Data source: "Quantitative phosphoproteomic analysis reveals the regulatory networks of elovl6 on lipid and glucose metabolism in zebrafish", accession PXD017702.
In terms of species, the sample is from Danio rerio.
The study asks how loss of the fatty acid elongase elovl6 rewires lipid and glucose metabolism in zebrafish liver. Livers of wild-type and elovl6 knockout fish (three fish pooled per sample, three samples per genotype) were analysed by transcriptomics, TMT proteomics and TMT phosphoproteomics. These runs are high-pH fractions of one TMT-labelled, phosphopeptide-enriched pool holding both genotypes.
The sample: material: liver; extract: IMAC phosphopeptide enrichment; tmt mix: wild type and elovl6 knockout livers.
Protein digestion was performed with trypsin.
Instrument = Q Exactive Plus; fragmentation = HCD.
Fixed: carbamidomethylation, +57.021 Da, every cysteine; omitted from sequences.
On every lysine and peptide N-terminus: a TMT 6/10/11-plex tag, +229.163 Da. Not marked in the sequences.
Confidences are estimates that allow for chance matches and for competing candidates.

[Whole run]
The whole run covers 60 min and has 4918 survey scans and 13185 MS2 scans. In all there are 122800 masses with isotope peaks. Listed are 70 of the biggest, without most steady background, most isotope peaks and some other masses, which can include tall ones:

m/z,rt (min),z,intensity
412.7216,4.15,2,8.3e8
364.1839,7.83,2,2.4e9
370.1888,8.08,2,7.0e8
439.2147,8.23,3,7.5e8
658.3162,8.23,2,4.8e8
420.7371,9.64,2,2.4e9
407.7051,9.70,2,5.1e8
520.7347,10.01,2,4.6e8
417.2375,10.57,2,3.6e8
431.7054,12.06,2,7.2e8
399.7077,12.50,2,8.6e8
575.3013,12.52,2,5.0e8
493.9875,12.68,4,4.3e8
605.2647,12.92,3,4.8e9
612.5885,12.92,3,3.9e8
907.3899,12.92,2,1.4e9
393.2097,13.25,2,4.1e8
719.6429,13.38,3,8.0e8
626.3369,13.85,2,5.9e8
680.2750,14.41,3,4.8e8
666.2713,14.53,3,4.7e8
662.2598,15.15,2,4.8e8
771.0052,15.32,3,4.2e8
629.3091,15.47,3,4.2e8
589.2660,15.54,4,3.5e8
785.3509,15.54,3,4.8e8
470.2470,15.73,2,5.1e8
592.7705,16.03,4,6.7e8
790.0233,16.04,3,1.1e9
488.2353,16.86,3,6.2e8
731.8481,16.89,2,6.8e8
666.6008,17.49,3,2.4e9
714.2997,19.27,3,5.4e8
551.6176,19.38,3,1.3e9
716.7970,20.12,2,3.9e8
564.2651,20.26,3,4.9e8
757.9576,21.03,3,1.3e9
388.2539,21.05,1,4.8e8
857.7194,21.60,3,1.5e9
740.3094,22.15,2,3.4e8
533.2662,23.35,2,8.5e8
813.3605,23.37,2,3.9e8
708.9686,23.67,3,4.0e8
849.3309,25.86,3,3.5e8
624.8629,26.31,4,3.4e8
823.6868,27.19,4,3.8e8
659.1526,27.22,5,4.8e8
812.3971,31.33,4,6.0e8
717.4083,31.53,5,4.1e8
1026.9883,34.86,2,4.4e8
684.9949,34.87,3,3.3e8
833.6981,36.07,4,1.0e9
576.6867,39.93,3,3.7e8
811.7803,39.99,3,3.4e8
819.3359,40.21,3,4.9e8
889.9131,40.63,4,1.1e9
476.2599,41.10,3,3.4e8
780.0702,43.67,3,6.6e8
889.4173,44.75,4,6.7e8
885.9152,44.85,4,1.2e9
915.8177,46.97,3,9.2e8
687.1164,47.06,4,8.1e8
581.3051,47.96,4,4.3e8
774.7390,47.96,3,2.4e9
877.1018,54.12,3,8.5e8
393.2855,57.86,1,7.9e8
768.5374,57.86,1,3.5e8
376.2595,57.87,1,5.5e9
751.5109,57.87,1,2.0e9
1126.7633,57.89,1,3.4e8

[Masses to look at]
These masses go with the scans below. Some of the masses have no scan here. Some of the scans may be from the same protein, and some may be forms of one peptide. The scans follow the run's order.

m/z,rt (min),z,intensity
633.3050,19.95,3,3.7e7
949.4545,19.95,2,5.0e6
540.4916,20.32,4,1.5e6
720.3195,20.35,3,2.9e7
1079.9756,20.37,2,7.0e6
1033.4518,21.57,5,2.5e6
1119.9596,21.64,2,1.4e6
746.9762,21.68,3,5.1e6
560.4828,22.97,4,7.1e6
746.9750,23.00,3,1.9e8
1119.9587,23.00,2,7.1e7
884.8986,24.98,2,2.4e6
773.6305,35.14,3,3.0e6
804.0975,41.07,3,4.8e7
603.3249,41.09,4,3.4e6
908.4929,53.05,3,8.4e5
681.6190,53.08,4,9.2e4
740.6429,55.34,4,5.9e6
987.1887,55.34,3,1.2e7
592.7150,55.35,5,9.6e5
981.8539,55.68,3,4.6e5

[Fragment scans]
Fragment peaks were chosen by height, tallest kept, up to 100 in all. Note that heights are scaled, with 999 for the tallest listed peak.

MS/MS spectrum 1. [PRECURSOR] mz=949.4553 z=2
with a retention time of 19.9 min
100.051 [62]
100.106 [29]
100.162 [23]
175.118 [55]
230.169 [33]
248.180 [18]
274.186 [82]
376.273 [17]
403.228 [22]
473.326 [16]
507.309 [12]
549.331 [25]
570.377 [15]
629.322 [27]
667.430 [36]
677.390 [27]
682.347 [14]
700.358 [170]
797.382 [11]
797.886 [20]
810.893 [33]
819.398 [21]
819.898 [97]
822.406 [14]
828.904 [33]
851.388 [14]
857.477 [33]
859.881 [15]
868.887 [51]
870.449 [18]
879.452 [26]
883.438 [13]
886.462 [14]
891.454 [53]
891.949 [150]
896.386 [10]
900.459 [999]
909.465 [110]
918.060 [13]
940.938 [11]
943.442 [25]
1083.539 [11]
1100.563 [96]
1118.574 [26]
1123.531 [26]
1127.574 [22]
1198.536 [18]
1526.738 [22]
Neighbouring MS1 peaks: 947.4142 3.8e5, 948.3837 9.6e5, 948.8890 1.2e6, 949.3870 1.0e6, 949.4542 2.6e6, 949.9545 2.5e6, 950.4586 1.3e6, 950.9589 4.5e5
Leading candidate: YRQPT[Phospho]QDAPEEVR
P(correct): 0.99
Could also be: none
From: Protein CWC15 homolog (cwc15, Q6IQU4)
Interpreted peaks:
* 175.118 = y1
* 230.169 = tag ion
* 274.186 = y2
* 403.228 = y3
* 549.331 = b2
* 629.322 = y5
* 677.390 = b3
* 682.347 = y6-H2O
* 700.358 = y6
* 857.477 = b5-H3PO4
* 900.459 = parent-H3PO4++
* 940.938 = parent-NH3++
* 943.442 = y8
* 1100.563 = b7-H3PO4
* 1123.531 = y10-H3PO4
* 1198.536 = b7
* 1526.738 = b11-H3PO4

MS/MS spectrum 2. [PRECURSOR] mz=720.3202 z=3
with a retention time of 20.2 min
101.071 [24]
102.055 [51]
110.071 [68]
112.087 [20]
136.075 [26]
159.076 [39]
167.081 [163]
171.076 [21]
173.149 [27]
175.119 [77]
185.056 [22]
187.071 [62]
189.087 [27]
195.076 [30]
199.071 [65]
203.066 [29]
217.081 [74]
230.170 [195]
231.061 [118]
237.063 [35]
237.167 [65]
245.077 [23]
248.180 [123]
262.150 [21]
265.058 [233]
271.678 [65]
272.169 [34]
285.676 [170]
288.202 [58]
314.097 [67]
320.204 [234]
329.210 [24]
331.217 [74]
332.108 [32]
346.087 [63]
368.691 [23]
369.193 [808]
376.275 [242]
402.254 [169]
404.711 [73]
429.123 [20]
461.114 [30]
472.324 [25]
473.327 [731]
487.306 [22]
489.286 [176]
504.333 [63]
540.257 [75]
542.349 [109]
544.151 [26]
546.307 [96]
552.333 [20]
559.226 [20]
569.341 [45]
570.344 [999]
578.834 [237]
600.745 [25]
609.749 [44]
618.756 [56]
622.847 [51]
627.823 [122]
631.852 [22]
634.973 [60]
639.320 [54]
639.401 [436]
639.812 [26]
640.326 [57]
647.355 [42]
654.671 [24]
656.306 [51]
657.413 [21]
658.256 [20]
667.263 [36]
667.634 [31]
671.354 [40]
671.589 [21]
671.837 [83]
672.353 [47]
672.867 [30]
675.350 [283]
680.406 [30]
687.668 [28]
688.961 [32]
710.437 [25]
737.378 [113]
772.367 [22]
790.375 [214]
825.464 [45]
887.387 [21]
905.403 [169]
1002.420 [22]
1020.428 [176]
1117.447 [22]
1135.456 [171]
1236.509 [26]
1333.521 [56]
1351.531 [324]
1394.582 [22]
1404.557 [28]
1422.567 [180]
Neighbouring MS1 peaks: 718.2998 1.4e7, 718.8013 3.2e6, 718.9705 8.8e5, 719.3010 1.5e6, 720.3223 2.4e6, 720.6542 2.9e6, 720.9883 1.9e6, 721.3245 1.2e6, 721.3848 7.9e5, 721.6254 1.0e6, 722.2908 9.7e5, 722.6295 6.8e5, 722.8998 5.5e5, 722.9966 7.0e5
Leading candidate: TASGEDDDDTDAPS[Phospho]PK
P(correct): 0.99
Could also be: none
From: Chromosomal protein D1 (si:ch211-288g17.3, A3KPI6)
Interpreted peaks:
* 102.055 = imm. E
* 159.076 = AS internal
* 187.071 = GE internal
* 189.087 = DT-CO internal
* 199.071 = DT-H2O internal
* 203.066 = DD-CO internal
* 217.081 = DT internal
* 230.170 = tag ion
* 231.061 = DD internal
* 237.063 = PS[Phospho]-CO internal
* 237.167 = y2++
* 245.077 = ED internal
* 265.058 = PS[Phospho] internal
* 271.678 = y3-H3PO4++
* 314.097 = DDT-H2O internal
* 320.204 = y4-H3PO4++
* 331.217 = b1
* 332.108 = DDT internal
* 346.087 = DDD internal
* 369.193 = y4++
* 376.275 = y1
* 402.254 = b2
* 404.711 = y5++
* 461.114 = DDDD internal
* 473.327 = y2
* 489.286 = b3
* 542.349 = y3-H3PO4
* 546.307 = b4
* 639.401 = y4-H3PO4
* 640.326 = y3
* 647.355 = a5
* 675.350 = b5
* 710.437 = y5-H3PO4
* 737.378 = y4
* 772.367 = b6-H2O
* 790.375 = b6
* 825.464 = y6-H3PO4
* 887.387 = b7-H2O
* 905.403 = b7
* 1002.420 = b8-H2O
* 1020.428 = b8
* 1117.447 = b9-H2O
* 1135.456 = b9
* 1236.509 = b10
* 1333.521 = b11-H2O
* 1351.531 = b11
* 1404.557 = b12-H2O
* 1422.567 = b12

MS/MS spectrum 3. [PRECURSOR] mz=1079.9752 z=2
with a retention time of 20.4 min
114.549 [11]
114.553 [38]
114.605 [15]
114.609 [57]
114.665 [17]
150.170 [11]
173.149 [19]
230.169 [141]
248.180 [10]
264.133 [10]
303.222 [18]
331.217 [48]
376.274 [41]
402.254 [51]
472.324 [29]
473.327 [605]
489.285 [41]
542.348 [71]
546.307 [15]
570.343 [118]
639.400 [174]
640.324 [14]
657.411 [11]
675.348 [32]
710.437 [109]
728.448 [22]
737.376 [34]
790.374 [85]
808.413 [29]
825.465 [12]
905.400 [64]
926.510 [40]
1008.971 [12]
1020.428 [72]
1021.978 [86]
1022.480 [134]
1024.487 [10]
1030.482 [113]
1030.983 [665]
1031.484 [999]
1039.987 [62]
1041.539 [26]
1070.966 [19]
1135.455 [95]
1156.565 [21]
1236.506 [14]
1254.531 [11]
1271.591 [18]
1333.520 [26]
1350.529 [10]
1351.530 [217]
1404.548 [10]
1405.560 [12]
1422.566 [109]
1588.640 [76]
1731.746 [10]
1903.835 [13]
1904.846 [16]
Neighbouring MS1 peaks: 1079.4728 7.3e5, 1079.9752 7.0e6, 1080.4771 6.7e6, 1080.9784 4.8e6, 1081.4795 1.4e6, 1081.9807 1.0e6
The same neutral mass as scan 2, in a different charge state and at about the same time. Recurring here: that scan's b9, b10, b11, b12, y1, y2, y3 and y4.
Leading candidate: TASGEDDDDTDAPS[Phospho]PK
P(correct): 0.99
Could also be: none
From: Chromosomal protein D1 (si:ch211-288g17.3, A3KPI6)
Interpreted peaks:
* 230.169 = tag ion
* 303.222 = a1
* 331.217 = b1
* 376.274 = y1
* 402.254 = b2
* 473.327 = y2
* 489.285 = b3
* 542.348 = y3-H3PO4
* 546.307 = b4
* 639.400 = y4-H3PO4
* 640.324 = y3
* 675.348 = b5
* 710.437 = y5-H3PO4
* 737.376 = y4
* 790.374 = b6
* 808.413 = y5
* 825.465 = y6-H3PO4
* 905.400 = b7
* 926.510 = y7-H3PO4
* 1020.428 = b8
* 1024.487 = y7
* 1030.983 = parent-H3PO4++
* 1031.484 = parent-H3PO4++ 13C
* 1041.539 = y8-H3PO4
* 1070.966 = parent-H2O++
* 1135.455 = b9
* 1156.565 = y9-H3PO4
* 1236.506 = b10
* 1254.531 = y9
* 1271.591 = y10-H3PO4
* 1333.520 = b11-H2O
* 1351.530 = b11
* 1404.548 = b12-H2O
* 1405.560 = b12-H2O 13C
* 1422.566 = b12
* 1588.640 = b14-H3PO4

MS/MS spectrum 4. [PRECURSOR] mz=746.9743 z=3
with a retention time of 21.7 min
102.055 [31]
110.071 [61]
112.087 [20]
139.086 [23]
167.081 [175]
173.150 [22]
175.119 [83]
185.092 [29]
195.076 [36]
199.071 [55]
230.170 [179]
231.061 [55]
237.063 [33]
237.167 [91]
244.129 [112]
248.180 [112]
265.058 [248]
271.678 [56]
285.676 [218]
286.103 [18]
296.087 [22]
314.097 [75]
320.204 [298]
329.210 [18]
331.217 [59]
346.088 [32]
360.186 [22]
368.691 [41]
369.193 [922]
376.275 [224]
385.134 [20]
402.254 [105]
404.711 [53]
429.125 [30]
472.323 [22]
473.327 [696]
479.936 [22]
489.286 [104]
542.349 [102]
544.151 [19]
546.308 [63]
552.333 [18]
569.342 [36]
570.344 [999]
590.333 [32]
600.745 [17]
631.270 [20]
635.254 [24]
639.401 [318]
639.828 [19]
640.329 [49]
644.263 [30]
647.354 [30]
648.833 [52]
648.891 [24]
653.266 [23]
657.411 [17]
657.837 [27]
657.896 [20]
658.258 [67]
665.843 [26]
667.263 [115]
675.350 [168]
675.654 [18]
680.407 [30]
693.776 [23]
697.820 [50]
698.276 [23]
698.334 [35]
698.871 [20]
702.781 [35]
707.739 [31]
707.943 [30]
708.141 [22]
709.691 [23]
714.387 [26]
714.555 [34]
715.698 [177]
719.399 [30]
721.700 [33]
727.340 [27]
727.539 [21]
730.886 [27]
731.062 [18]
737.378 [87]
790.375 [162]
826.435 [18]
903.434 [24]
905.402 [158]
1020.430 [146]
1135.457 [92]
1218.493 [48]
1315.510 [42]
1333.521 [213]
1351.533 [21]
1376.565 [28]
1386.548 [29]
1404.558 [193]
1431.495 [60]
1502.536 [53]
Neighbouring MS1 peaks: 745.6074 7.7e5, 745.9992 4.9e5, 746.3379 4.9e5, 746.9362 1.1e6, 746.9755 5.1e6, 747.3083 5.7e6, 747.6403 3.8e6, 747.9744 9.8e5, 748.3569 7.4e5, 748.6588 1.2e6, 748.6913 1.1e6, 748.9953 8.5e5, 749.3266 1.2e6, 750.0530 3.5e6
Relative to scan 2, the neutral mass is about 79.96 Da heavier. Recurring here: scan 2's b9, y1, y2, y2++, y3, y4, y4++ and y5++. Moved by the same mass: scan 2's b11 to 1431.495, b12 to 1502.536.
Leading candidate: TASGEDDDDT[Phospho]DAPS[Phospho]PK
P(correct): 0.99
Could also be: none
From: Chromosomal protein D1 (si:ch211-288g17.3, A3KPI6)
Interpreted peaks:
* 102.055 = imm. E
* 230.170 = tag ion
* 231.061 = DD internal
* 237.063 = PS[Phospho]-CO internal
* 237.167 = y2++
* 265.058 = PS[Phospho] internal
* 271.678 = y3-H3PO4++
* 320.204 = y4-H3PO4++
* 331.217 = b1
* 346.088 = DDD internal
* 360.186 = y4-H2O++
* 369.193 = y4++
* 376.275 = y1
* 402.254 = b2
* 404.711 = y5++
* 473.327 = y2
* 489.286 = b3
* 542.349 = y3-H3PO4
* 546.308 = b4
* 639.401 = y4-H3PO4
* 640.329 = y3
* 647.354 = a5
* 675.350 = b5
* 737.378 = y4
* 790.375 = b6
* 905.402 = b7
* 1020.430 = b8
* 1135.457 = b9
* 1218.493 = b10-H3PO4
* 1333.521 = b11-H3PO4
* 1404.558 = b12-H3PO4
* 1431.495 = b11
* 1502.536 = b12

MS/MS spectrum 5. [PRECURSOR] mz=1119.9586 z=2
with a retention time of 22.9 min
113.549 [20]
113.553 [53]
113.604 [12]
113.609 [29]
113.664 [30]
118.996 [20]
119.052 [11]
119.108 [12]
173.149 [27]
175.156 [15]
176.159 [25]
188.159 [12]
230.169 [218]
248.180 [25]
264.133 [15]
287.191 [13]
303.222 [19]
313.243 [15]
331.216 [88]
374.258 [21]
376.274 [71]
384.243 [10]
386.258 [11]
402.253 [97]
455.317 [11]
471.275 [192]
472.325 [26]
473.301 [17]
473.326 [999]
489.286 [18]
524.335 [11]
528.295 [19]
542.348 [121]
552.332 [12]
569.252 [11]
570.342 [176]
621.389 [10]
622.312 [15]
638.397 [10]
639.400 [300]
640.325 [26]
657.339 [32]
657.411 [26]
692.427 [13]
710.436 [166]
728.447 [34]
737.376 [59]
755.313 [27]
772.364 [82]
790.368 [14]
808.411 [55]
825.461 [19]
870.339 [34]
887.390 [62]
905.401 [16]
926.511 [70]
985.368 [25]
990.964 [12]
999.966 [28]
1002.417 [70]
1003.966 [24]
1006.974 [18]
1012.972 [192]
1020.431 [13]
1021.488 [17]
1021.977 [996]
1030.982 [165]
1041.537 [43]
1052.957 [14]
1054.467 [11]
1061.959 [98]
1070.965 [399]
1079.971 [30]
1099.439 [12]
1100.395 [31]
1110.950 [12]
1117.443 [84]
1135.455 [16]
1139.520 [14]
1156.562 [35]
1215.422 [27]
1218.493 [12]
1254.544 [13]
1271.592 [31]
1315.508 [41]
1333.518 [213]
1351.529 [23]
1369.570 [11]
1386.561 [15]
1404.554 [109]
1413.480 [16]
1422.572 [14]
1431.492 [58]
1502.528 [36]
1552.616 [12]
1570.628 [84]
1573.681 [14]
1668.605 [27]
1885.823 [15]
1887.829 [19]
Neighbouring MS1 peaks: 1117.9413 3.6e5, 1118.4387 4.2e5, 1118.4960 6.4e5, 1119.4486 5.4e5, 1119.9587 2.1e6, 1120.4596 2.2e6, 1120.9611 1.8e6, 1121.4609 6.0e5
Same neutral mass as scan 4, at another charge. A modification may sit on another residue here, which would move the fragments between the two sites. The peaks in common include that scan's b1, b2, b11, b12, y1, y2, y3 and y4.
Leading candidate: TAS[Phospho]GEDDDDTDAPS[Phospho]PK
P(correct): 0.99
Could also be: none
From: Chromosomal protein D1 (si:ch211-288g17.3, A3KPI6)
Interpreted peaks:
* 230.169 = tag ion
* 303.222 = a1
* 331.216 = b1
* 374.258 = a2
* 376.274 = y1
* 384.243 = b2-H2O
* 402.253 = b2
* 455.317 = y2-H2O
* 471.275 = b3-H3PO4
* 473.326 = y2
* 528.295 = b4-H3PO4
* 542.348 = y3-H3PO4
* 569.252 = b3
* 622.312 = y3-H2O
* 639.400 = y4-H3PO4
* 640.325 = y3
* 657.339 = b5-H3PO4
* 710.436 = y5-H3PO4
* 737.376 = y4
* 755.313 = b5
* 772.364 = b6-H3PO4
* 808.411 = y5
* 825.461 = y6-H3PO4
* 870.339 = b6
* 887.390 = b7-H3PO4
* 926.511 = y7-H3PO4
* 985.368 = b7
* 1002.417 = b8-H3PO4
* 1041.537 = y8-H3PO4
* 1070.965 = parent-H3PO4++
* 1100.395 = b8
* 1110.950 = parent-H2O++
* 1117.443 = b9-H3PO4
* 1139.520 = y8
* 1156.562 = y9-H3PO4
* 1215.422 = b9
* 1218.493 = b10-H3PO4
* 1254.544 = y9
* 1271.592 = y10-H3PO4
* 1333.518 = b11-H3PO4
* 1369.570 = y10
* 1404.554 = b12-H3PO4
* 1413.480 = b11-H2O
* 1431.492 = b11
* 1502.528 = b12
* 1668.605 = b14-H3PO4

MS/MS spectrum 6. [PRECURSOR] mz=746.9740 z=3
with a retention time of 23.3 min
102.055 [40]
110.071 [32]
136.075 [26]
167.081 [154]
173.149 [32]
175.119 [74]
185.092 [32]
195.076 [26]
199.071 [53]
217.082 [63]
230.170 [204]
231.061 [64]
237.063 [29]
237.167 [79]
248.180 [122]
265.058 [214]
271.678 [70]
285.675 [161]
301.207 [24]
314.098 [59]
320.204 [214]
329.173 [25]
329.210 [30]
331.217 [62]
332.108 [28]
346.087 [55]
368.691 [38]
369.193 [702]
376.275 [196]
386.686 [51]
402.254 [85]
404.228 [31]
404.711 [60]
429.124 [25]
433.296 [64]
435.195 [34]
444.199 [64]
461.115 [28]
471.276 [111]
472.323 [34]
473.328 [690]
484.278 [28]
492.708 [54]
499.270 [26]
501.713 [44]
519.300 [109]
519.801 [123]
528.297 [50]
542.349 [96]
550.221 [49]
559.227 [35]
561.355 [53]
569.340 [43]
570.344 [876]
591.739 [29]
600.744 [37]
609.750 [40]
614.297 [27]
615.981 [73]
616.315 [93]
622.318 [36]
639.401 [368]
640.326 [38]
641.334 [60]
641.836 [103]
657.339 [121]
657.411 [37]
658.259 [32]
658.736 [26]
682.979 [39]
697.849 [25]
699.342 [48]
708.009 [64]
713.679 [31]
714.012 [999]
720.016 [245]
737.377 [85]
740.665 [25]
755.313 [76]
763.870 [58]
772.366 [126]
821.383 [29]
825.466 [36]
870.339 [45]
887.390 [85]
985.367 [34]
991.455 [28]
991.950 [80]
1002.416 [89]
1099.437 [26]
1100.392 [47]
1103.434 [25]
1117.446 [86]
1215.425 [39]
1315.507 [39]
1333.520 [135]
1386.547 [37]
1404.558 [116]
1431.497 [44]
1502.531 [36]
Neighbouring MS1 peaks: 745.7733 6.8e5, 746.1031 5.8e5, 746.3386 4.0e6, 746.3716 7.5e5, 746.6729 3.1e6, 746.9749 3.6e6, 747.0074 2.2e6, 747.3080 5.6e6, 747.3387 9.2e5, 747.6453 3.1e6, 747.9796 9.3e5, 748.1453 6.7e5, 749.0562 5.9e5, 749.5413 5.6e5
Same precursor as scan 4, but 2 min later. A modification may sit on another residue here, which would move the fragments between the two sites. Shared peaks include scan 4's b12, y1, y2, y2++, y3, y4, y4++ and y5++.
Leading candidate: TAS[Phospho]GEDDDDTDAPS[Phospho]PK
P(correct): 0.99
Could also be: none
From: Chromosomal protein D1 (si:ch211-288g17.3, A3KPI6)
Interpreted peaks:
* 102.055 = imm. E
* 199.071 = DT-H2O internal
* 217.082 = DT internal
* 230.170 = tag ion
* 231.061 = DD internal
* 237.063 = PS[Phospho]-CO internal
* 237.167 = y2++
* 265.058 = PS[Phospho] internal
* 271.678 = y3-H3PO4++
* 314.098 = DDT-H2O internal
* 320.204 = y4-H3PO4++
* 331.217 = b1
* 332.108 = DDT internal
* 346.087 = DDD internal
* 369.193 = y4++
* 376.275 = y1
* 402.254 = b2
* 404.711 = y5++
* 461.115 = DDDD internal
* 471.276 = b3-H3PO4
* 473.328 = y2
* 528.297 = b4-H3PO4
* 542.349 = y3-H3PO4
* 622.318 = y3-H2O
* 639.401 = y4-H3PO4
* 640.326 = y3
* 657.339 = b5-H3PO4
* 737.377 = y4
* 755.313 = b5
* 772.366 = b6-H3PO4
* 825.466 = y6-H3PO4
* 870.339 = b6
* 887.390 = b7-H3PO4
* 985.367 = b7
* 1002.416 = b8-H3PO4
* 1100.392 = b8
* 1117.446 = b9-H3PO4
* 1215.425 = b9
* 1333.520 = b11-H3PO4
* 1404.558 = b12-H3PO4
* 1431.497 = b11
* 1502.531 = b12

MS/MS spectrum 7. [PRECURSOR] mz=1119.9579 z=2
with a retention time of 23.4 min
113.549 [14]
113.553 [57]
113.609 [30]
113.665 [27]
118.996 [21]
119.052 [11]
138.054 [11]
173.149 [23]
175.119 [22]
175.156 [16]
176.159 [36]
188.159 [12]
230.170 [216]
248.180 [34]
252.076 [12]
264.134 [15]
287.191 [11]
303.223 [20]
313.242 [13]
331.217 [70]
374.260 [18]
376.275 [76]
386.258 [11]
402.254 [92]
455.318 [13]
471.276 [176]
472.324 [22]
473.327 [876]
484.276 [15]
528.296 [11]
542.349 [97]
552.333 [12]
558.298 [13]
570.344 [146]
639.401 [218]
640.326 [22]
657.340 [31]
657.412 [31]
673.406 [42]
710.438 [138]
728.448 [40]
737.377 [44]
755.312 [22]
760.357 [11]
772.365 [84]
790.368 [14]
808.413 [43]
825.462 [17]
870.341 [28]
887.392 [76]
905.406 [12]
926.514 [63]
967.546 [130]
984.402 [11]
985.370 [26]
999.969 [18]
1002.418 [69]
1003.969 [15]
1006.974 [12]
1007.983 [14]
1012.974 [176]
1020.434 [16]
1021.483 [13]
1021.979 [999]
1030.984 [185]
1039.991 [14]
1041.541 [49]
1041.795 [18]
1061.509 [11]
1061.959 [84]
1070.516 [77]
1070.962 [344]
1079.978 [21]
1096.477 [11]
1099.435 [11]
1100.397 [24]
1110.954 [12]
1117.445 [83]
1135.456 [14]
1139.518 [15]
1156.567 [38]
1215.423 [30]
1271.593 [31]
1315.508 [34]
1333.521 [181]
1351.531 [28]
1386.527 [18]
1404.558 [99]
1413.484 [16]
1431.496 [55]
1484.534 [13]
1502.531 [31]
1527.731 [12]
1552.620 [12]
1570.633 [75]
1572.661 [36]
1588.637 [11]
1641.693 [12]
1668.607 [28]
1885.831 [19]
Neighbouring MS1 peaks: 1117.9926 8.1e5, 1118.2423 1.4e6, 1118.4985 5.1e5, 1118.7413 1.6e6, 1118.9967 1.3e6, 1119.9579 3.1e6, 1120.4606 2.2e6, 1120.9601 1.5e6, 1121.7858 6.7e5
The same neutral mass as scan 4, in a different charge state, but 2 min later. A modification may sit on another residue here, which would move the fragments between the two sites. Recurring here: that scan's b1, b2, b11, b12, y1, y2, y3 and y4.
Leading candidate: TAS[Phospho]GEDDDDTDAPS[Phospho]PK
P(correct): 0.99
Could also be: none
From: Chromosomal protein D1 (si:ch211-288g17.3, A3KPI6)
Interpreted peaks:
* 230.170 = tag ion
* 303.223 = a1
* 331.217 = b1
* 374.260 = a2
* 376.275 = y1
* 402.254 = b2
* 455.318 = y2-H2O
* 471.276 = b3-H3PO4
* 473.327 = y2
* 528.296 = b4-H3PO4
* 542.349 = y3-H3PO4
* 639.401 = y4-H3PO4
* 640.326 = y3
* 657.340 = b5-H3PO4
* 710.438 = y5-H3PO4
* 737.377 = y4
* 755.312 = b5
* 772.365 = b6-H3PO4
* 808.413 = y5
* 825.462 = y6-H3PO4
* 870.341 = b6
* 887.392 = b7-H3PO4
* 926.514 = y7-H3PO4
* 985.370 = b7
* 1002.418 = b8-H3PO4
* 1041.541 = y8-H3PO4
* 1070.962 = parent-H3PO4++
* 1100.397 = b8
* 1110.954 = parent-H2O++
* 1117.445 = b9-H3PO4
* 1139.518 = y8
* 1156.567 = y9-H3PO4
* 1215.423 = b9
* 1271.593 = y10-H3PO4
* 1333.521 = b11-H3PO4
* 1404.558 = b12-H3PO4
* 1413.484 = b11-H2O
* 1431.496 = b11
* 1484.534 = b12-H2O
* 1502.531 = b12
* 1668.607 = b14-H3PO4

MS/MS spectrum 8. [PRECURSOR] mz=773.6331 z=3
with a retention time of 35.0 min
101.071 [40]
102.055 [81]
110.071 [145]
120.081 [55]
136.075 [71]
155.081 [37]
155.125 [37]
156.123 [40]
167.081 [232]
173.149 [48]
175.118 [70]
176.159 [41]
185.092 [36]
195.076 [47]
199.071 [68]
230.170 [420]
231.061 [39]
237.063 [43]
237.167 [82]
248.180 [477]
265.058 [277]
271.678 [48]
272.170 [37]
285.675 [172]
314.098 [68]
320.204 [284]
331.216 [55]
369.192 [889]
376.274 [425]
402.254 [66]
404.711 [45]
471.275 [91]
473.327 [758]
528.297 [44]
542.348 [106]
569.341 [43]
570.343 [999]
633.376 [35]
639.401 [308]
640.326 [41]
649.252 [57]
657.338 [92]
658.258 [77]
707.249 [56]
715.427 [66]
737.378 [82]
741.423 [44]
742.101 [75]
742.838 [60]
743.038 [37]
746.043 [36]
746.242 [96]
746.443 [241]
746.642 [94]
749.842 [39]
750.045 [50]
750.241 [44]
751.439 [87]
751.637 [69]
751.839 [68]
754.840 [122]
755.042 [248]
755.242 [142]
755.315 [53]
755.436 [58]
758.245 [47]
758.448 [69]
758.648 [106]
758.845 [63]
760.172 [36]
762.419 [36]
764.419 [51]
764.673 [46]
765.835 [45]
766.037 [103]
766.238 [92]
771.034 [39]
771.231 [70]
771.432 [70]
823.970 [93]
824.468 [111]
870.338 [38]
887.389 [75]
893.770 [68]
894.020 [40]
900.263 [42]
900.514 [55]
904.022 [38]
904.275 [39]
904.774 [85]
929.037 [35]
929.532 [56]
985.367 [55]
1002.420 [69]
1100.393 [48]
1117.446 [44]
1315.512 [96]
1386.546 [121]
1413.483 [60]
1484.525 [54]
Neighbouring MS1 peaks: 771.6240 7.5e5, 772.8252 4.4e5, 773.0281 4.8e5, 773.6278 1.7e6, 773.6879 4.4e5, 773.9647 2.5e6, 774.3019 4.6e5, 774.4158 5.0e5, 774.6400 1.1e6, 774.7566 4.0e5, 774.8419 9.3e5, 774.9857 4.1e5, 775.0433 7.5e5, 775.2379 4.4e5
Relative to scan 5, the neutral mass is about 79.97 Da heavier. The peaks in common include scan 5's b5, b6, b7, b8, y1, y2, y3 and y4.
Leading candidate: TAS[Phospho]GEDDDDT[Phospho]DAPS[Phospho]PK
P(correct): 0.98
Could also be: none
From: Chromosomal protein D1 (si:ch211-288g17.3, A3KPI6)
Interpreted peaks:
* 102.055 = imm. E
* 230.170 = tag ion
* 237.167 = y2++
* 271.678 = y3-H3PO4++
* 320.204 = y4-H3PO4++
* 331.216 = b1
* 369.192 = y4++
* 376.274 = y1
* 402.254 = b2
* 404.711 = y5++
* 471.275 = b3-H3PO4
* 473.327 = y2
* 528.297 = b4-H3PO4
* 542.348 = y3-H3PO4
* 639.401 = y4-H3PO4
* 640.326 = y3
* 657.338 = b5-H3PO4
* 737.378 = y4
* 755.315 = b5
* 870.338 = b6
* 887.389 = b7-H3PO4
* 985.367 = b7
* 1002.420 = b8-H3PO4
* 1100.393 = b8
* 1117.446 = b9-H3PO4
* 1413.483 = b11-H3PO4
* 1484.525 = b12-H3PO4

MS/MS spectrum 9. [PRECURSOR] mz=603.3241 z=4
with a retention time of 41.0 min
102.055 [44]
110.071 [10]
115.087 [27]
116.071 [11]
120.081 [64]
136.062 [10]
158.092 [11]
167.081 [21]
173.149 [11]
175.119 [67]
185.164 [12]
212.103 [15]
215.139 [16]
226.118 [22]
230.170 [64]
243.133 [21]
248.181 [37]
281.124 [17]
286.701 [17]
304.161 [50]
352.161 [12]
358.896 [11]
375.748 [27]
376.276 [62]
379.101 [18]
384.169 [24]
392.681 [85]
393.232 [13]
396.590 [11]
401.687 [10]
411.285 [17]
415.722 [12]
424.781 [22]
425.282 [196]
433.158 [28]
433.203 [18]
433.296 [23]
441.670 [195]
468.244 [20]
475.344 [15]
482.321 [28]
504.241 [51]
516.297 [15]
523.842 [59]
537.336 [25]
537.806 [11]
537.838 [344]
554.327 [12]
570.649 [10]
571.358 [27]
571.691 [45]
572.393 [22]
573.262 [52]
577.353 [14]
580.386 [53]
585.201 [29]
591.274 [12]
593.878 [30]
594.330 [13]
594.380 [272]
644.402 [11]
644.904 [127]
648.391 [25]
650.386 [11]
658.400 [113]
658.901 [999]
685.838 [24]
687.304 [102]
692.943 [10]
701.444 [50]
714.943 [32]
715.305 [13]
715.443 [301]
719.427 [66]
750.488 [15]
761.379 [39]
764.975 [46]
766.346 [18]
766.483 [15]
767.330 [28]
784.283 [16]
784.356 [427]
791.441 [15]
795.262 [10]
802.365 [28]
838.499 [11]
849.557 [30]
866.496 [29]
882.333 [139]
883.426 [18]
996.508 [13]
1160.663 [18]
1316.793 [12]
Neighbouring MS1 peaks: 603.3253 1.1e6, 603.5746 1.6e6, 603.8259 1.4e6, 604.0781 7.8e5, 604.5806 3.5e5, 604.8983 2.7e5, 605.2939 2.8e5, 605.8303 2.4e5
Leading candidate: YKVPQLEIVPNS[Phospho]AEER
P(correct): 0.99
Could also be: none
From: Alpha-S1-casein (CSN1S1, P02662, Bos taurus), a common contaminant
Interpreted peaks:
* 102.055 = imm. E
* 158.092 = y1-NH3
* 175.119 = y1
* 212.103 = PN internal
* 215.139 = LE-CO internal
* 226.118 = PQ internal
* 230.170 = tag ion
* 243.133 = LE internal
* 304.161 = y2
* 375.748 = b2++
* 379.101 = PNS[Phospho] internal
* 392.681 = y7-H3PO4++
* 393.232 = b1
* 425.282 = b3++
* 433.158 = y7-NH3++
* 433.203 = y3
* 441.670 = y7++
* 468.244 = PQLE internal
* 504.241 = y4
* 537.838 = b5++
* 573.262 = y5-H3PO4
* 594.380 = b6++
* 650.386 = b7-NH3++
* 658.901 = b7++
* 687.304 = y6-H3PO4
* 715.443 = b8++
* 750.488 = b2
* 764.975 = b9++
* 784.356 = y7-H3PO4
* 849.557 = b3
* 882.333 = y7
* 883.426 = y8-H3PO4
* 996.508 = y9-H3PO4
* 1316.793 = b7

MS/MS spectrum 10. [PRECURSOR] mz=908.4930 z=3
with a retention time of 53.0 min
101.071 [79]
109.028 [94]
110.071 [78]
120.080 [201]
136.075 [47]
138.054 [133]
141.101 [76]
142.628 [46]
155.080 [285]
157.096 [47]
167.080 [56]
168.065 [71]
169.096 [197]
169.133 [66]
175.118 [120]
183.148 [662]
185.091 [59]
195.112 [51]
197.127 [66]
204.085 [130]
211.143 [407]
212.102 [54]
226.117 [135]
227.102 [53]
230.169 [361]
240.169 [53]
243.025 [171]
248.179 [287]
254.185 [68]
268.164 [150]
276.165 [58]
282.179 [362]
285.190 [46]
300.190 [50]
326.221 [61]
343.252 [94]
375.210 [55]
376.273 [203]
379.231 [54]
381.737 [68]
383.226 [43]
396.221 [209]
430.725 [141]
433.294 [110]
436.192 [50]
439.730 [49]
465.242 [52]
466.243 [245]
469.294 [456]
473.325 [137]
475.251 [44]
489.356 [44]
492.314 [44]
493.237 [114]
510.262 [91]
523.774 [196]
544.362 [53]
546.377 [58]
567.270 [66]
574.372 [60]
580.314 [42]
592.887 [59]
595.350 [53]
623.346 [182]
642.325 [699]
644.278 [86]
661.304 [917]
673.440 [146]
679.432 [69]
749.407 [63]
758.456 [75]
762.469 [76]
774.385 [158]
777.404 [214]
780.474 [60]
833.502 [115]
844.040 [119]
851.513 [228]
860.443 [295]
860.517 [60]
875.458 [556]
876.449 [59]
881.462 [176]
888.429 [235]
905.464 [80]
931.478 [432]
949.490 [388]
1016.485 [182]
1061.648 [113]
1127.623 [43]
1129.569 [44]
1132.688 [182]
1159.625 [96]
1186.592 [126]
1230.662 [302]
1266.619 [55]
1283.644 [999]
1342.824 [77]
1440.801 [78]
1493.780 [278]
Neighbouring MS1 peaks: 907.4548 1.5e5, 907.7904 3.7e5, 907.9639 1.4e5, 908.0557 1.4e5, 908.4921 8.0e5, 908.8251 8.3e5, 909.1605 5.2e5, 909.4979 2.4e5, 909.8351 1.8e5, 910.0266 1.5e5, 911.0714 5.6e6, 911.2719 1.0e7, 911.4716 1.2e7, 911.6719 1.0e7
Leading candidate: LGS[Phospho]PITAPLAPIPGLQNLPQCTR
P(correct): 0.99
Could also be: none
From: PDZ and LIM domain protein 4 (pdlim4, Q0PWB9)
Interpreted peaks:
* 101.071 = imm. Q
* 141.101 = AP-CO internal
* 155.080 = PG internal
* 169.096 = AP internal
* 175.118 = y1
* 183.148 = PI-CO internal
* 211.143 = PI internal
* 226.117 = PQ internal
* 230.169 = tag ion
* 268.164 = IPG internal
* 276.165 = y2
* 282.179 = APL internal
* 343.252 = b1
* 379.231 = PLAP internal
* 383.226 = PITA internal
* 396.221 = PGLQ internal
* 436.192 = y3
* 469.294 = b3-H3PO4
* 492.314 = PLAPI internal
* 510.262 = PGLQN internal
* 567.270 = b3
* 623.346 = PGLQNL internal
* 642.325 = y11++
* 644.278 = y5-NH3
* 661.304 = y5
* 679.432 = b5-H3PO4
* 749.407 = a5
* 774.385 = y6
* 777.404 = b5
* 780.474 = b6-H3PO4
* 851.513 = b7-H3PO4
* 860.443 = b6-H2O
* 888.429 = y7
* 931.478 = b7-H2O
* 949.490 = b7
* 1016.485 = y8
* 1061.648 = b9-H3PO4
* 1129.569 = y9
* 1132.688 = b10-H3PO4
* 1159.625 = b9
* 1186.592 = y10
* 1230.662 = b10
* 1266.619 = y11-NH3
* 1283.644 = y11
* 1342.824 = b12-H3PO4
* 1440.801 = b12
* 1493.780 = y13

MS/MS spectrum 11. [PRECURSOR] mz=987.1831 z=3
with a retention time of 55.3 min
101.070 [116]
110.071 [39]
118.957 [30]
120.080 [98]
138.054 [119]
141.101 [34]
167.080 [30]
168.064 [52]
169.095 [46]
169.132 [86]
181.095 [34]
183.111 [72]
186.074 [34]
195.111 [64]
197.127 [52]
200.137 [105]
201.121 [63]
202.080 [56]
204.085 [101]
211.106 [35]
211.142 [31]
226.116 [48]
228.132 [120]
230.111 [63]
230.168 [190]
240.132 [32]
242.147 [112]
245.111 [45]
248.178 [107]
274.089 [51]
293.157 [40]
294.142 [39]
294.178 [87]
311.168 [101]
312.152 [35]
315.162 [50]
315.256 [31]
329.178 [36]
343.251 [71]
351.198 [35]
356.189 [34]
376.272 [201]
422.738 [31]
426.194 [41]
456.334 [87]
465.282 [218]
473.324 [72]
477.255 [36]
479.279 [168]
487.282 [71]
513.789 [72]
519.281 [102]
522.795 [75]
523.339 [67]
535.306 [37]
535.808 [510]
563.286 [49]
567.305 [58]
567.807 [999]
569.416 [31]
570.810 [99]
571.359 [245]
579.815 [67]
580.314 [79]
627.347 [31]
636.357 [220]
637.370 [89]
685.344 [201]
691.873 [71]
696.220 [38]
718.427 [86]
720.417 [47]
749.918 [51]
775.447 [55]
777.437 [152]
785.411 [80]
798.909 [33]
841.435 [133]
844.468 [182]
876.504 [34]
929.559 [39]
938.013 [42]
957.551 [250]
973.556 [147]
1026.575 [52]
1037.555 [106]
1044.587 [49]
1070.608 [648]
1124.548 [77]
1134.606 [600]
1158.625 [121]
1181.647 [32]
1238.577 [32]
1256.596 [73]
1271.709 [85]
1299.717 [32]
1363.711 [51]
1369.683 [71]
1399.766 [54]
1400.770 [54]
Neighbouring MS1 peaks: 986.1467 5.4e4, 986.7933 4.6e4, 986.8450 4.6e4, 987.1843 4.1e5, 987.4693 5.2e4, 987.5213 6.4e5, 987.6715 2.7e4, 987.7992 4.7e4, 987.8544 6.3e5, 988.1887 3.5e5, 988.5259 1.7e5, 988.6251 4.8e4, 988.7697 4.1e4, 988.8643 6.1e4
Leading candidate: LLDFGS[Phospho]LSNLQVTQPPVGM[Oxidation]NFK
P(correct): 0.99
Could also be: none
From: Small ribosomal subunit protein eS17 (zgc:114188, Q5BJA1)
Interpreted peaks:
* 101.070 = imm. Q
* 120.080 = imm. F
* 230.168 = tag ion
* 294.178 = PPV internal
* 311.168 = QVT-H2O internal
* 315.162 = LSN internal
* 315.256 = a1
* 329.178 = QVT internal
* 343.251 = b1
* 351.198 = PPVG internal
* 356.189 = NLQ internal
* 376.272 = y1
* 456.334 = b2
* 487.282 = y7-CH4SO++
* 519.281 = y7++
* 523.339 = y2
* 535.808 = y8-CH4SO++
* 567.807 = y8++
* 571.359 = b3
* 718.427 = b4
* 720.417 = y4-CH4SO
* 775.447 = b5
* 777.437 = y5-CH4SO
* 841.435 = y5
* 844.468 = b6-H3PO4
* 876.504 = y6-CH4SO
* 957.551 = b7-H3PO4
* 973.556 = y7-CH4SO
* 1037.555 = y7
* 1044.587 = b8-H3PO4
* 1070.608 = y8-CH4SO
* 1124.548 = b8-H2O
* 1134.606 = y8
* 1158.625 = b9-H3PO4
* 1256.596 = b9
* 1271.709 = b10-H3PO4
* 1299.717 = y10-CH4SO
* 1363.711 = y10
* 1369.683 = b10
* 1399.766 = b11-H3PO4
* 1400.770 = b11-H3PO4 13C

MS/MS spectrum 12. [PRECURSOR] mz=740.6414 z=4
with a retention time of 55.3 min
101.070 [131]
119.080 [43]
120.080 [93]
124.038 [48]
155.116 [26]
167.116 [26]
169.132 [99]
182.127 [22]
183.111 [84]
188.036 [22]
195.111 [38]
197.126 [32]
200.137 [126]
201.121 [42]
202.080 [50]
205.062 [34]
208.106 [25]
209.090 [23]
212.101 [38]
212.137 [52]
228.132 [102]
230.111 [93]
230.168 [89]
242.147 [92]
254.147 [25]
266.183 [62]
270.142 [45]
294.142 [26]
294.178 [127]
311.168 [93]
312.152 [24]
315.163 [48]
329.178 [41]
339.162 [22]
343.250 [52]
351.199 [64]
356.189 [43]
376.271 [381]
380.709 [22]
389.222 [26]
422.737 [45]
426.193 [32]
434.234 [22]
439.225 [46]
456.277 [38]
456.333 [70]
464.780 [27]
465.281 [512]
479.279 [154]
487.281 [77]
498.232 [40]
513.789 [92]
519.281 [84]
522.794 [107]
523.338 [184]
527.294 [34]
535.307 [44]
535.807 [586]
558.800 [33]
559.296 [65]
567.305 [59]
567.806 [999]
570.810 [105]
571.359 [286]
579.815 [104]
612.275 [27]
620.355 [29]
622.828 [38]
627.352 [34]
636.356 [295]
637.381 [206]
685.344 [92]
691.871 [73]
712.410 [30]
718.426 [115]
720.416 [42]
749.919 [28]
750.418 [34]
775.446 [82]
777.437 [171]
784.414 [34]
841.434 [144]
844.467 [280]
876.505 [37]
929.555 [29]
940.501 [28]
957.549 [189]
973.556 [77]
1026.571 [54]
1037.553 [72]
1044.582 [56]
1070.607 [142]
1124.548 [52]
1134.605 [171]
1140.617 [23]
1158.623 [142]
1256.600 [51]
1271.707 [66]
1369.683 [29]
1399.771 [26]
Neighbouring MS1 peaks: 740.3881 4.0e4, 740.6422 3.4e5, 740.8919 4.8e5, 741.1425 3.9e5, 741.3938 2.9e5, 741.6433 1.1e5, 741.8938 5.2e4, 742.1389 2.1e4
The same neutral mass as scan 11, at another charge and at about the same time. Recurring here: that scan's b10, y1, y2, y5, y7, y7++, y8 and y8++.
Leading candidate: LLDFGS[Phospho]LSNLQVTQPPVGM[Oxidation]NFK
P(correct): 0.99
Could also be: none
From: Small ribosomal subunit protein eS17 (zgc:114188, Q5BJA1)
Interpreted peaks:
* 101.070 = imm. Q
* 120.080 = imm. F
* 167.116 = PP-CO internal
* 169.132 = PV-CO internal
* 183.111 = LS-H2O internal
* 195.111 = PP internal
* 197.126 = PV internal
* 200.137 = NL-CO internal
* 201.121 = LS internal
* 202.080 = SN internal
* 205.062 = GM[Oxidation] internal
* 212.101 = TQ-H2O internal
* 228.132 = NL internal
* 230.111 = TQ internal
* 230.168 = tag ion
* 242.147 = LQ internal
* 254.147 = PVG internal
* 294.178 = PPV internal
* 311.168 = QVT-H2O internal
* 315.163 = LSN internal
* 329.178 = QVT internal
* 343.250 = b1
* 351.199 = PPVG internal
* 356.189 = NLQ internal
* 376.271 = y1
* 456.333 = b2
* 487.281 = y7-CH4SO++
* 498.232 = PPVGM[Oxidation] internal
* 519.281 = y7++
* 523.338 = y2
* 535.807 = y8-CH4SO++
* 559.296 = y8-NH3++
* 567.806 = y8++
* 571.359 = b3
* 612.275 = PPVGM[Oxidation]N internal
* 620.355 = y3-NH3
* 637.381 = y3
* 718.426 = b4
* 720.416 = y4-CH4SO
* 775.446 = b5
* 777.437 = y5-CH4SO
* 784.414 = y4
* 841.434 = y5
* 844.467 = b6-H3PO4
* 876.505 = y6-CH4SO
* 940.501 = y6
* 957.549 = b7-H3PO4
* 973.556 = y7-CH4SO
* 1037.553 = y7
* 1044.582 = b8-H3PO4
* 1070.607 = y8-CH4SO
* 1124.548 = b8-H2O
* 1134.605 = y8
* 1158.623 = b9-H3PO4
* 1256.600 = b9
* 1271.707 = b10-H3PO4
* 1369.683 = b10
* 1399.771 = b11-H3PO4

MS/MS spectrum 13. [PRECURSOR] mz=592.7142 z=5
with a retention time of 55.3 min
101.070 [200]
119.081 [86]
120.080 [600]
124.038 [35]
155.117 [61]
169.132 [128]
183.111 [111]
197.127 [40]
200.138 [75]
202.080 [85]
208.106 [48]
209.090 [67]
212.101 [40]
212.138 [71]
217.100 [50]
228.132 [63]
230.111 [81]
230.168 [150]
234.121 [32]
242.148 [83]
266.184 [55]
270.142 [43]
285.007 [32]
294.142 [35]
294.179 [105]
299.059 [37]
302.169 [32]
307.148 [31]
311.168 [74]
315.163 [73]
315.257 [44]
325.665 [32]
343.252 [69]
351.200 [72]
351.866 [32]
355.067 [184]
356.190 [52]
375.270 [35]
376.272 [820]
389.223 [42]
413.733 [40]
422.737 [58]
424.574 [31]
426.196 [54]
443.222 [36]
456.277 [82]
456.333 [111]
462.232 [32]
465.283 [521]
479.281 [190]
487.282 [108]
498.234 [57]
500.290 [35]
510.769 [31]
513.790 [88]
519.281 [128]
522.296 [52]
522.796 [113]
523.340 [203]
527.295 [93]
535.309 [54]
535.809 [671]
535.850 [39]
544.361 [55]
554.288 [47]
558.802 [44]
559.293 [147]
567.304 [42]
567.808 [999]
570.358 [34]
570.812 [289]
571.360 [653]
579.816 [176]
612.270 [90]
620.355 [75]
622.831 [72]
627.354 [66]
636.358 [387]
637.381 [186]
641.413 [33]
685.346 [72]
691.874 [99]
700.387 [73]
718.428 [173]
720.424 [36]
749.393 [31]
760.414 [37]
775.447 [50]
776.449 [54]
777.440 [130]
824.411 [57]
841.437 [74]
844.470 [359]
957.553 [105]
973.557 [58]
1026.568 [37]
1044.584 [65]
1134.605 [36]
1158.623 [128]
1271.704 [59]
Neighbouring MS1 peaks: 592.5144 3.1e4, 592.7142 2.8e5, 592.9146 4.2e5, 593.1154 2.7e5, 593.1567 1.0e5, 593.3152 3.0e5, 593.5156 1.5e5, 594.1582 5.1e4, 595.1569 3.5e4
The same neutral mass as scan 12, in a different charge state and at about the same time. The peaks in common include scan 12's b5, y1, y2, y3, y5, y7++, y8 and y8++.
Leading candidate: LLDFGS[Phospho]LSNLQVTQPPVGM[Oxidation]NFK
P(correct): 0.99
Could also be: none
From: Small ribosomal subunit protein eS17 (zgc:114188, Q5BJA1)
Interpreted peaks:
* 101.070 = imm. Q
* 120.080 = imm. F
* 169.132 = PV-CO internal
* 197.127 = PV internal
* 200.138 = NL-CO internal
* 202.080 = SN internal
* 212.101 = TQ-H2O internal
* 228.132 = NL internal
* 230.111 = TQ internal
* 230.168 = tag ion
* 242.148 = LQ internal
* 294.179 = PPV internal
* 315.163 = LSN internal
* 315.257 = a1
* 343.252 = b1
* 351.200 = PPVG internal
* 356.190 = NLQ internal
* 376.272 = y1
* 443.222 = SNLQ internal
* 456.333 = b2
* 487.282 = y7-CH4SO++
* 498.234 = PPVGM[Oxidation] internal
* 510.769 = y7-NH3++
* 519.281 = y7++
* 523.340 = y2
* 535.809 = y8-CH4SO++
* 559.293 = y8-NH3++
* 567.808 = y8++
* 571.360 = b3
* 620.355 = y3-NH3
* 637.381 = y3
* 718.428 = b4
* 775.447 = b5
* 777.440 = y5-CH4SO
* 824.411 = y5-NH3
* 841.437 = y5
* 844.470 = b6-H3PO4
* 957.553 = b7-H3PO4
* 973.557 = y7-CH4SO
* 1044.584 = b8-H3PO4
* 1134.605 = y8
* 1158.623 = b9-H3PO4
* 1271.704 = b10-H3PO4

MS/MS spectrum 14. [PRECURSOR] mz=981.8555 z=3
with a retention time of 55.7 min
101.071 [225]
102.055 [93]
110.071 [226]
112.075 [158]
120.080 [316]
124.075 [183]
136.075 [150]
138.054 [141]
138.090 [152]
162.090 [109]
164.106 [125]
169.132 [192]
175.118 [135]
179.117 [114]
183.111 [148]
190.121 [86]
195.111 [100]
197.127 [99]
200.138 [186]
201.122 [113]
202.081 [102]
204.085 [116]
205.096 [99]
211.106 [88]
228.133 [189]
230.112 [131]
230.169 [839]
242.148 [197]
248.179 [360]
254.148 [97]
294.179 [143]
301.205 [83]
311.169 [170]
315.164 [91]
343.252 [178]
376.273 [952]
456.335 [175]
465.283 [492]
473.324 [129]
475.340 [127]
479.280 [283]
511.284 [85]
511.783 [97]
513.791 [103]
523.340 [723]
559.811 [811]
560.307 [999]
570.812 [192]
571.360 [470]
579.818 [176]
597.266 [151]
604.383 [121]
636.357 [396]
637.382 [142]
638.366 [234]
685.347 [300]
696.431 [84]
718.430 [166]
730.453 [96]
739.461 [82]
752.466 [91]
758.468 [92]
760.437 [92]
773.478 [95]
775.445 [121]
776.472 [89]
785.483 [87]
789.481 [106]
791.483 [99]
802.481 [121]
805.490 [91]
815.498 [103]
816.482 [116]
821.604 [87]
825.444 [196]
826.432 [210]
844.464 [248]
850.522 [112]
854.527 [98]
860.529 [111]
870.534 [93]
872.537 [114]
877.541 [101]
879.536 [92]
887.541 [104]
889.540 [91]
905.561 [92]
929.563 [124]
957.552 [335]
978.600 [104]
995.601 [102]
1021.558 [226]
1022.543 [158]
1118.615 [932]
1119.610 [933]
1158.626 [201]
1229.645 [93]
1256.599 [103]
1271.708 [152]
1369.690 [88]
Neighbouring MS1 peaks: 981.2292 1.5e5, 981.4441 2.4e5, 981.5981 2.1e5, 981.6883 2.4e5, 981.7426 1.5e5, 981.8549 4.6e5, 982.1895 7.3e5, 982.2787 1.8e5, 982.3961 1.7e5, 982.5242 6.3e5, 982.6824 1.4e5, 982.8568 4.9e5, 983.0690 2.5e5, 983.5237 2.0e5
Against scan 11, this peptide measures about 15.98 Da lighter. The peaks in common include scan 11's b2, b3, b4, b5, b9, b10, y1 and y2. Moved by the same mass, divided by the ion's charge: that scan's y5 to 825.444, y7 to 1021.558, y7++ to 511.284, y8 to 1118.615, y8++ to 559.811.
Leading candidate: LLDFGS[Phospho]LSNLQVTQPPVGMNFK
P(correct): 0.95
Could also be: none
From: Small ribosomal subunit protein eS17 (zgc:114188, Q5BJA1)
Interpreted peaks:
* 101.071 = imm. Q
* 120.080 = imm. F
* 230.169 = tag ion
* 254.148 = PVG internal
* 294.179 = PPV internal
* 315.164 = LSN internal
* 343.252 = b1
* 376.273 = y1
* 456.335 = b2
* 511.284 = y7++
* 511.783 = y7++ 13C
* 523.340 = y2
* 559.811 = y8++
* 571.360 = b3
* 637.382 = y3
* 718.430 = b4
* 775.445 = b5
* 825.444 = y5
* 844.464 = y13++
* 957.552 = b7-H3PO4
* 1021.558 = y7
* 1118.615 = y8
* 1119.610 = y8 13C
* 1158.626 = b9-H3PO4
* 1229.645 = y9-NH3
* 1256.599 = b9
* 1271.708 = b10-H3PO4
* 1369.690 = b10

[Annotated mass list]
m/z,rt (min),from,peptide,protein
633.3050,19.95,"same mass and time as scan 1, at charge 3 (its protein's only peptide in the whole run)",YRQPT[Phospho]QDAPEEVR,cwc15 (rests on one peptide)
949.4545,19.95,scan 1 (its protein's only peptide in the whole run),YRQPT[Phospho]QDAPEEVR,cwc15 (rests on one peptide)
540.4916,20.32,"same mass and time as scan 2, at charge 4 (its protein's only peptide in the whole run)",TASGEDDDDTDAPS[Phospho]PK,si:ch211-288g17.3 (rests on one peptide)
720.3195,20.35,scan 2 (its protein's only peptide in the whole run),TASGEDDDDTDAPS[Phospho]PK,si:ch211-288g17.3 (rests on one peptide)
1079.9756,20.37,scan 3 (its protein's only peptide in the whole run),TASGEDDDDTDAPS[Phospho]PK,si:ch211-288g17.3 (rests on one peptide)
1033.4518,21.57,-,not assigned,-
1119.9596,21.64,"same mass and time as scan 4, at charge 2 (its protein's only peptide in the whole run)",TASGEDDDDT[Phospho]DAPS[Phospho]PK,si:ch211-288g17.3 (rests on one peptide)
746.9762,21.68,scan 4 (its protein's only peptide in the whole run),TASGEDDDDT[Phospho]DAPS[Phospho]PK,si:ch211-288g17.3 (rests on one peptide)
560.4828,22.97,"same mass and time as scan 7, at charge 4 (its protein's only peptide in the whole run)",TAS[Phospho]GEDDDDTDAPS[Phospho]PK,si:ch211-288g17.3 (rests on one peptide)
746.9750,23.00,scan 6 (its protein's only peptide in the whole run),TAS[Phospho]GEDDDDTDAPS[Phospho]PK,si:ch211-288g17.3 (rests on one peptide)
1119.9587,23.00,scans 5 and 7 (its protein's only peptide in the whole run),TAS[Phospho]GEDDDDTDAPS[Phospho]PK,si:ch211-288g17.3 (rests on one peptide)
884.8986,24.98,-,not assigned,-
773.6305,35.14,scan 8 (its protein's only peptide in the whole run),TAS[Phospho]GEDDDDT[Phospho]DAPS[Phospho]PK,si:ch211-288g17.3 (rests on one peptide)
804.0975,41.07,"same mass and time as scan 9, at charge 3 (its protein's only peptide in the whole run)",YKVPQLEIVPNS[Phospho]AEER,"CSN1S1 of Bos taurus, a contaminant (rests on one peptide)"
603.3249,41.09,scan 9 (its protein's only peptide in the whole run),YKVPQLEIVPNS[Phospho]AEER,"CSN1S1 of Bos taurus, a contaminant (rests on one peptide)"
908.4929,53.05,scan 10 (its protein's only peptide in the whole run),LGS[Phospho]PITAPLAPIPGLQNLPQCTR,pdlim4 (rests on one peptide)
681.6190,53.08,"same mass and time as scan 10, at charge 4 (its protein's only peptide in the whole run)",LGS[Phospho]PITAPLAPIPGLQNLPQCTR,pdlim4 (rests on one peptide)
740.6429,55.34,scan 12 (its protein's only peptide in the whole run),LLDFGS[Phospho]LSNLQVTQPPVGM[Oxidation]NFK,Small ribosomal subunit protein eS17 (Q5BJA1) (rests on one peptide)
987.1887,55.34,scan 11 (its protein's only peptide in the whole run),LLDFGS[Phospho]LSNLQVTQPPVGM[Oxidation]NFK,Small ribosomal subunit protein eS17 (Q5BJA1) (rests on one peptide)
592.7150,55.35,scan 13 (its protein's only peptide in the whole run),LLDFGS[Phospho]LSNLQVTQPPVGM[Oxidation]NFK,Small ribosomal subunit protein eS17 (Q5BJA1) (rests on one peptide)
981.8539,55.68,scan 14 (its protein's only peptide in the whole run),LLDFGS[Phospho]LSNLQVTQPPVGMNFK,Small ribosomal subunit protein eS17 (Q5BJA1) (rests on one peptide)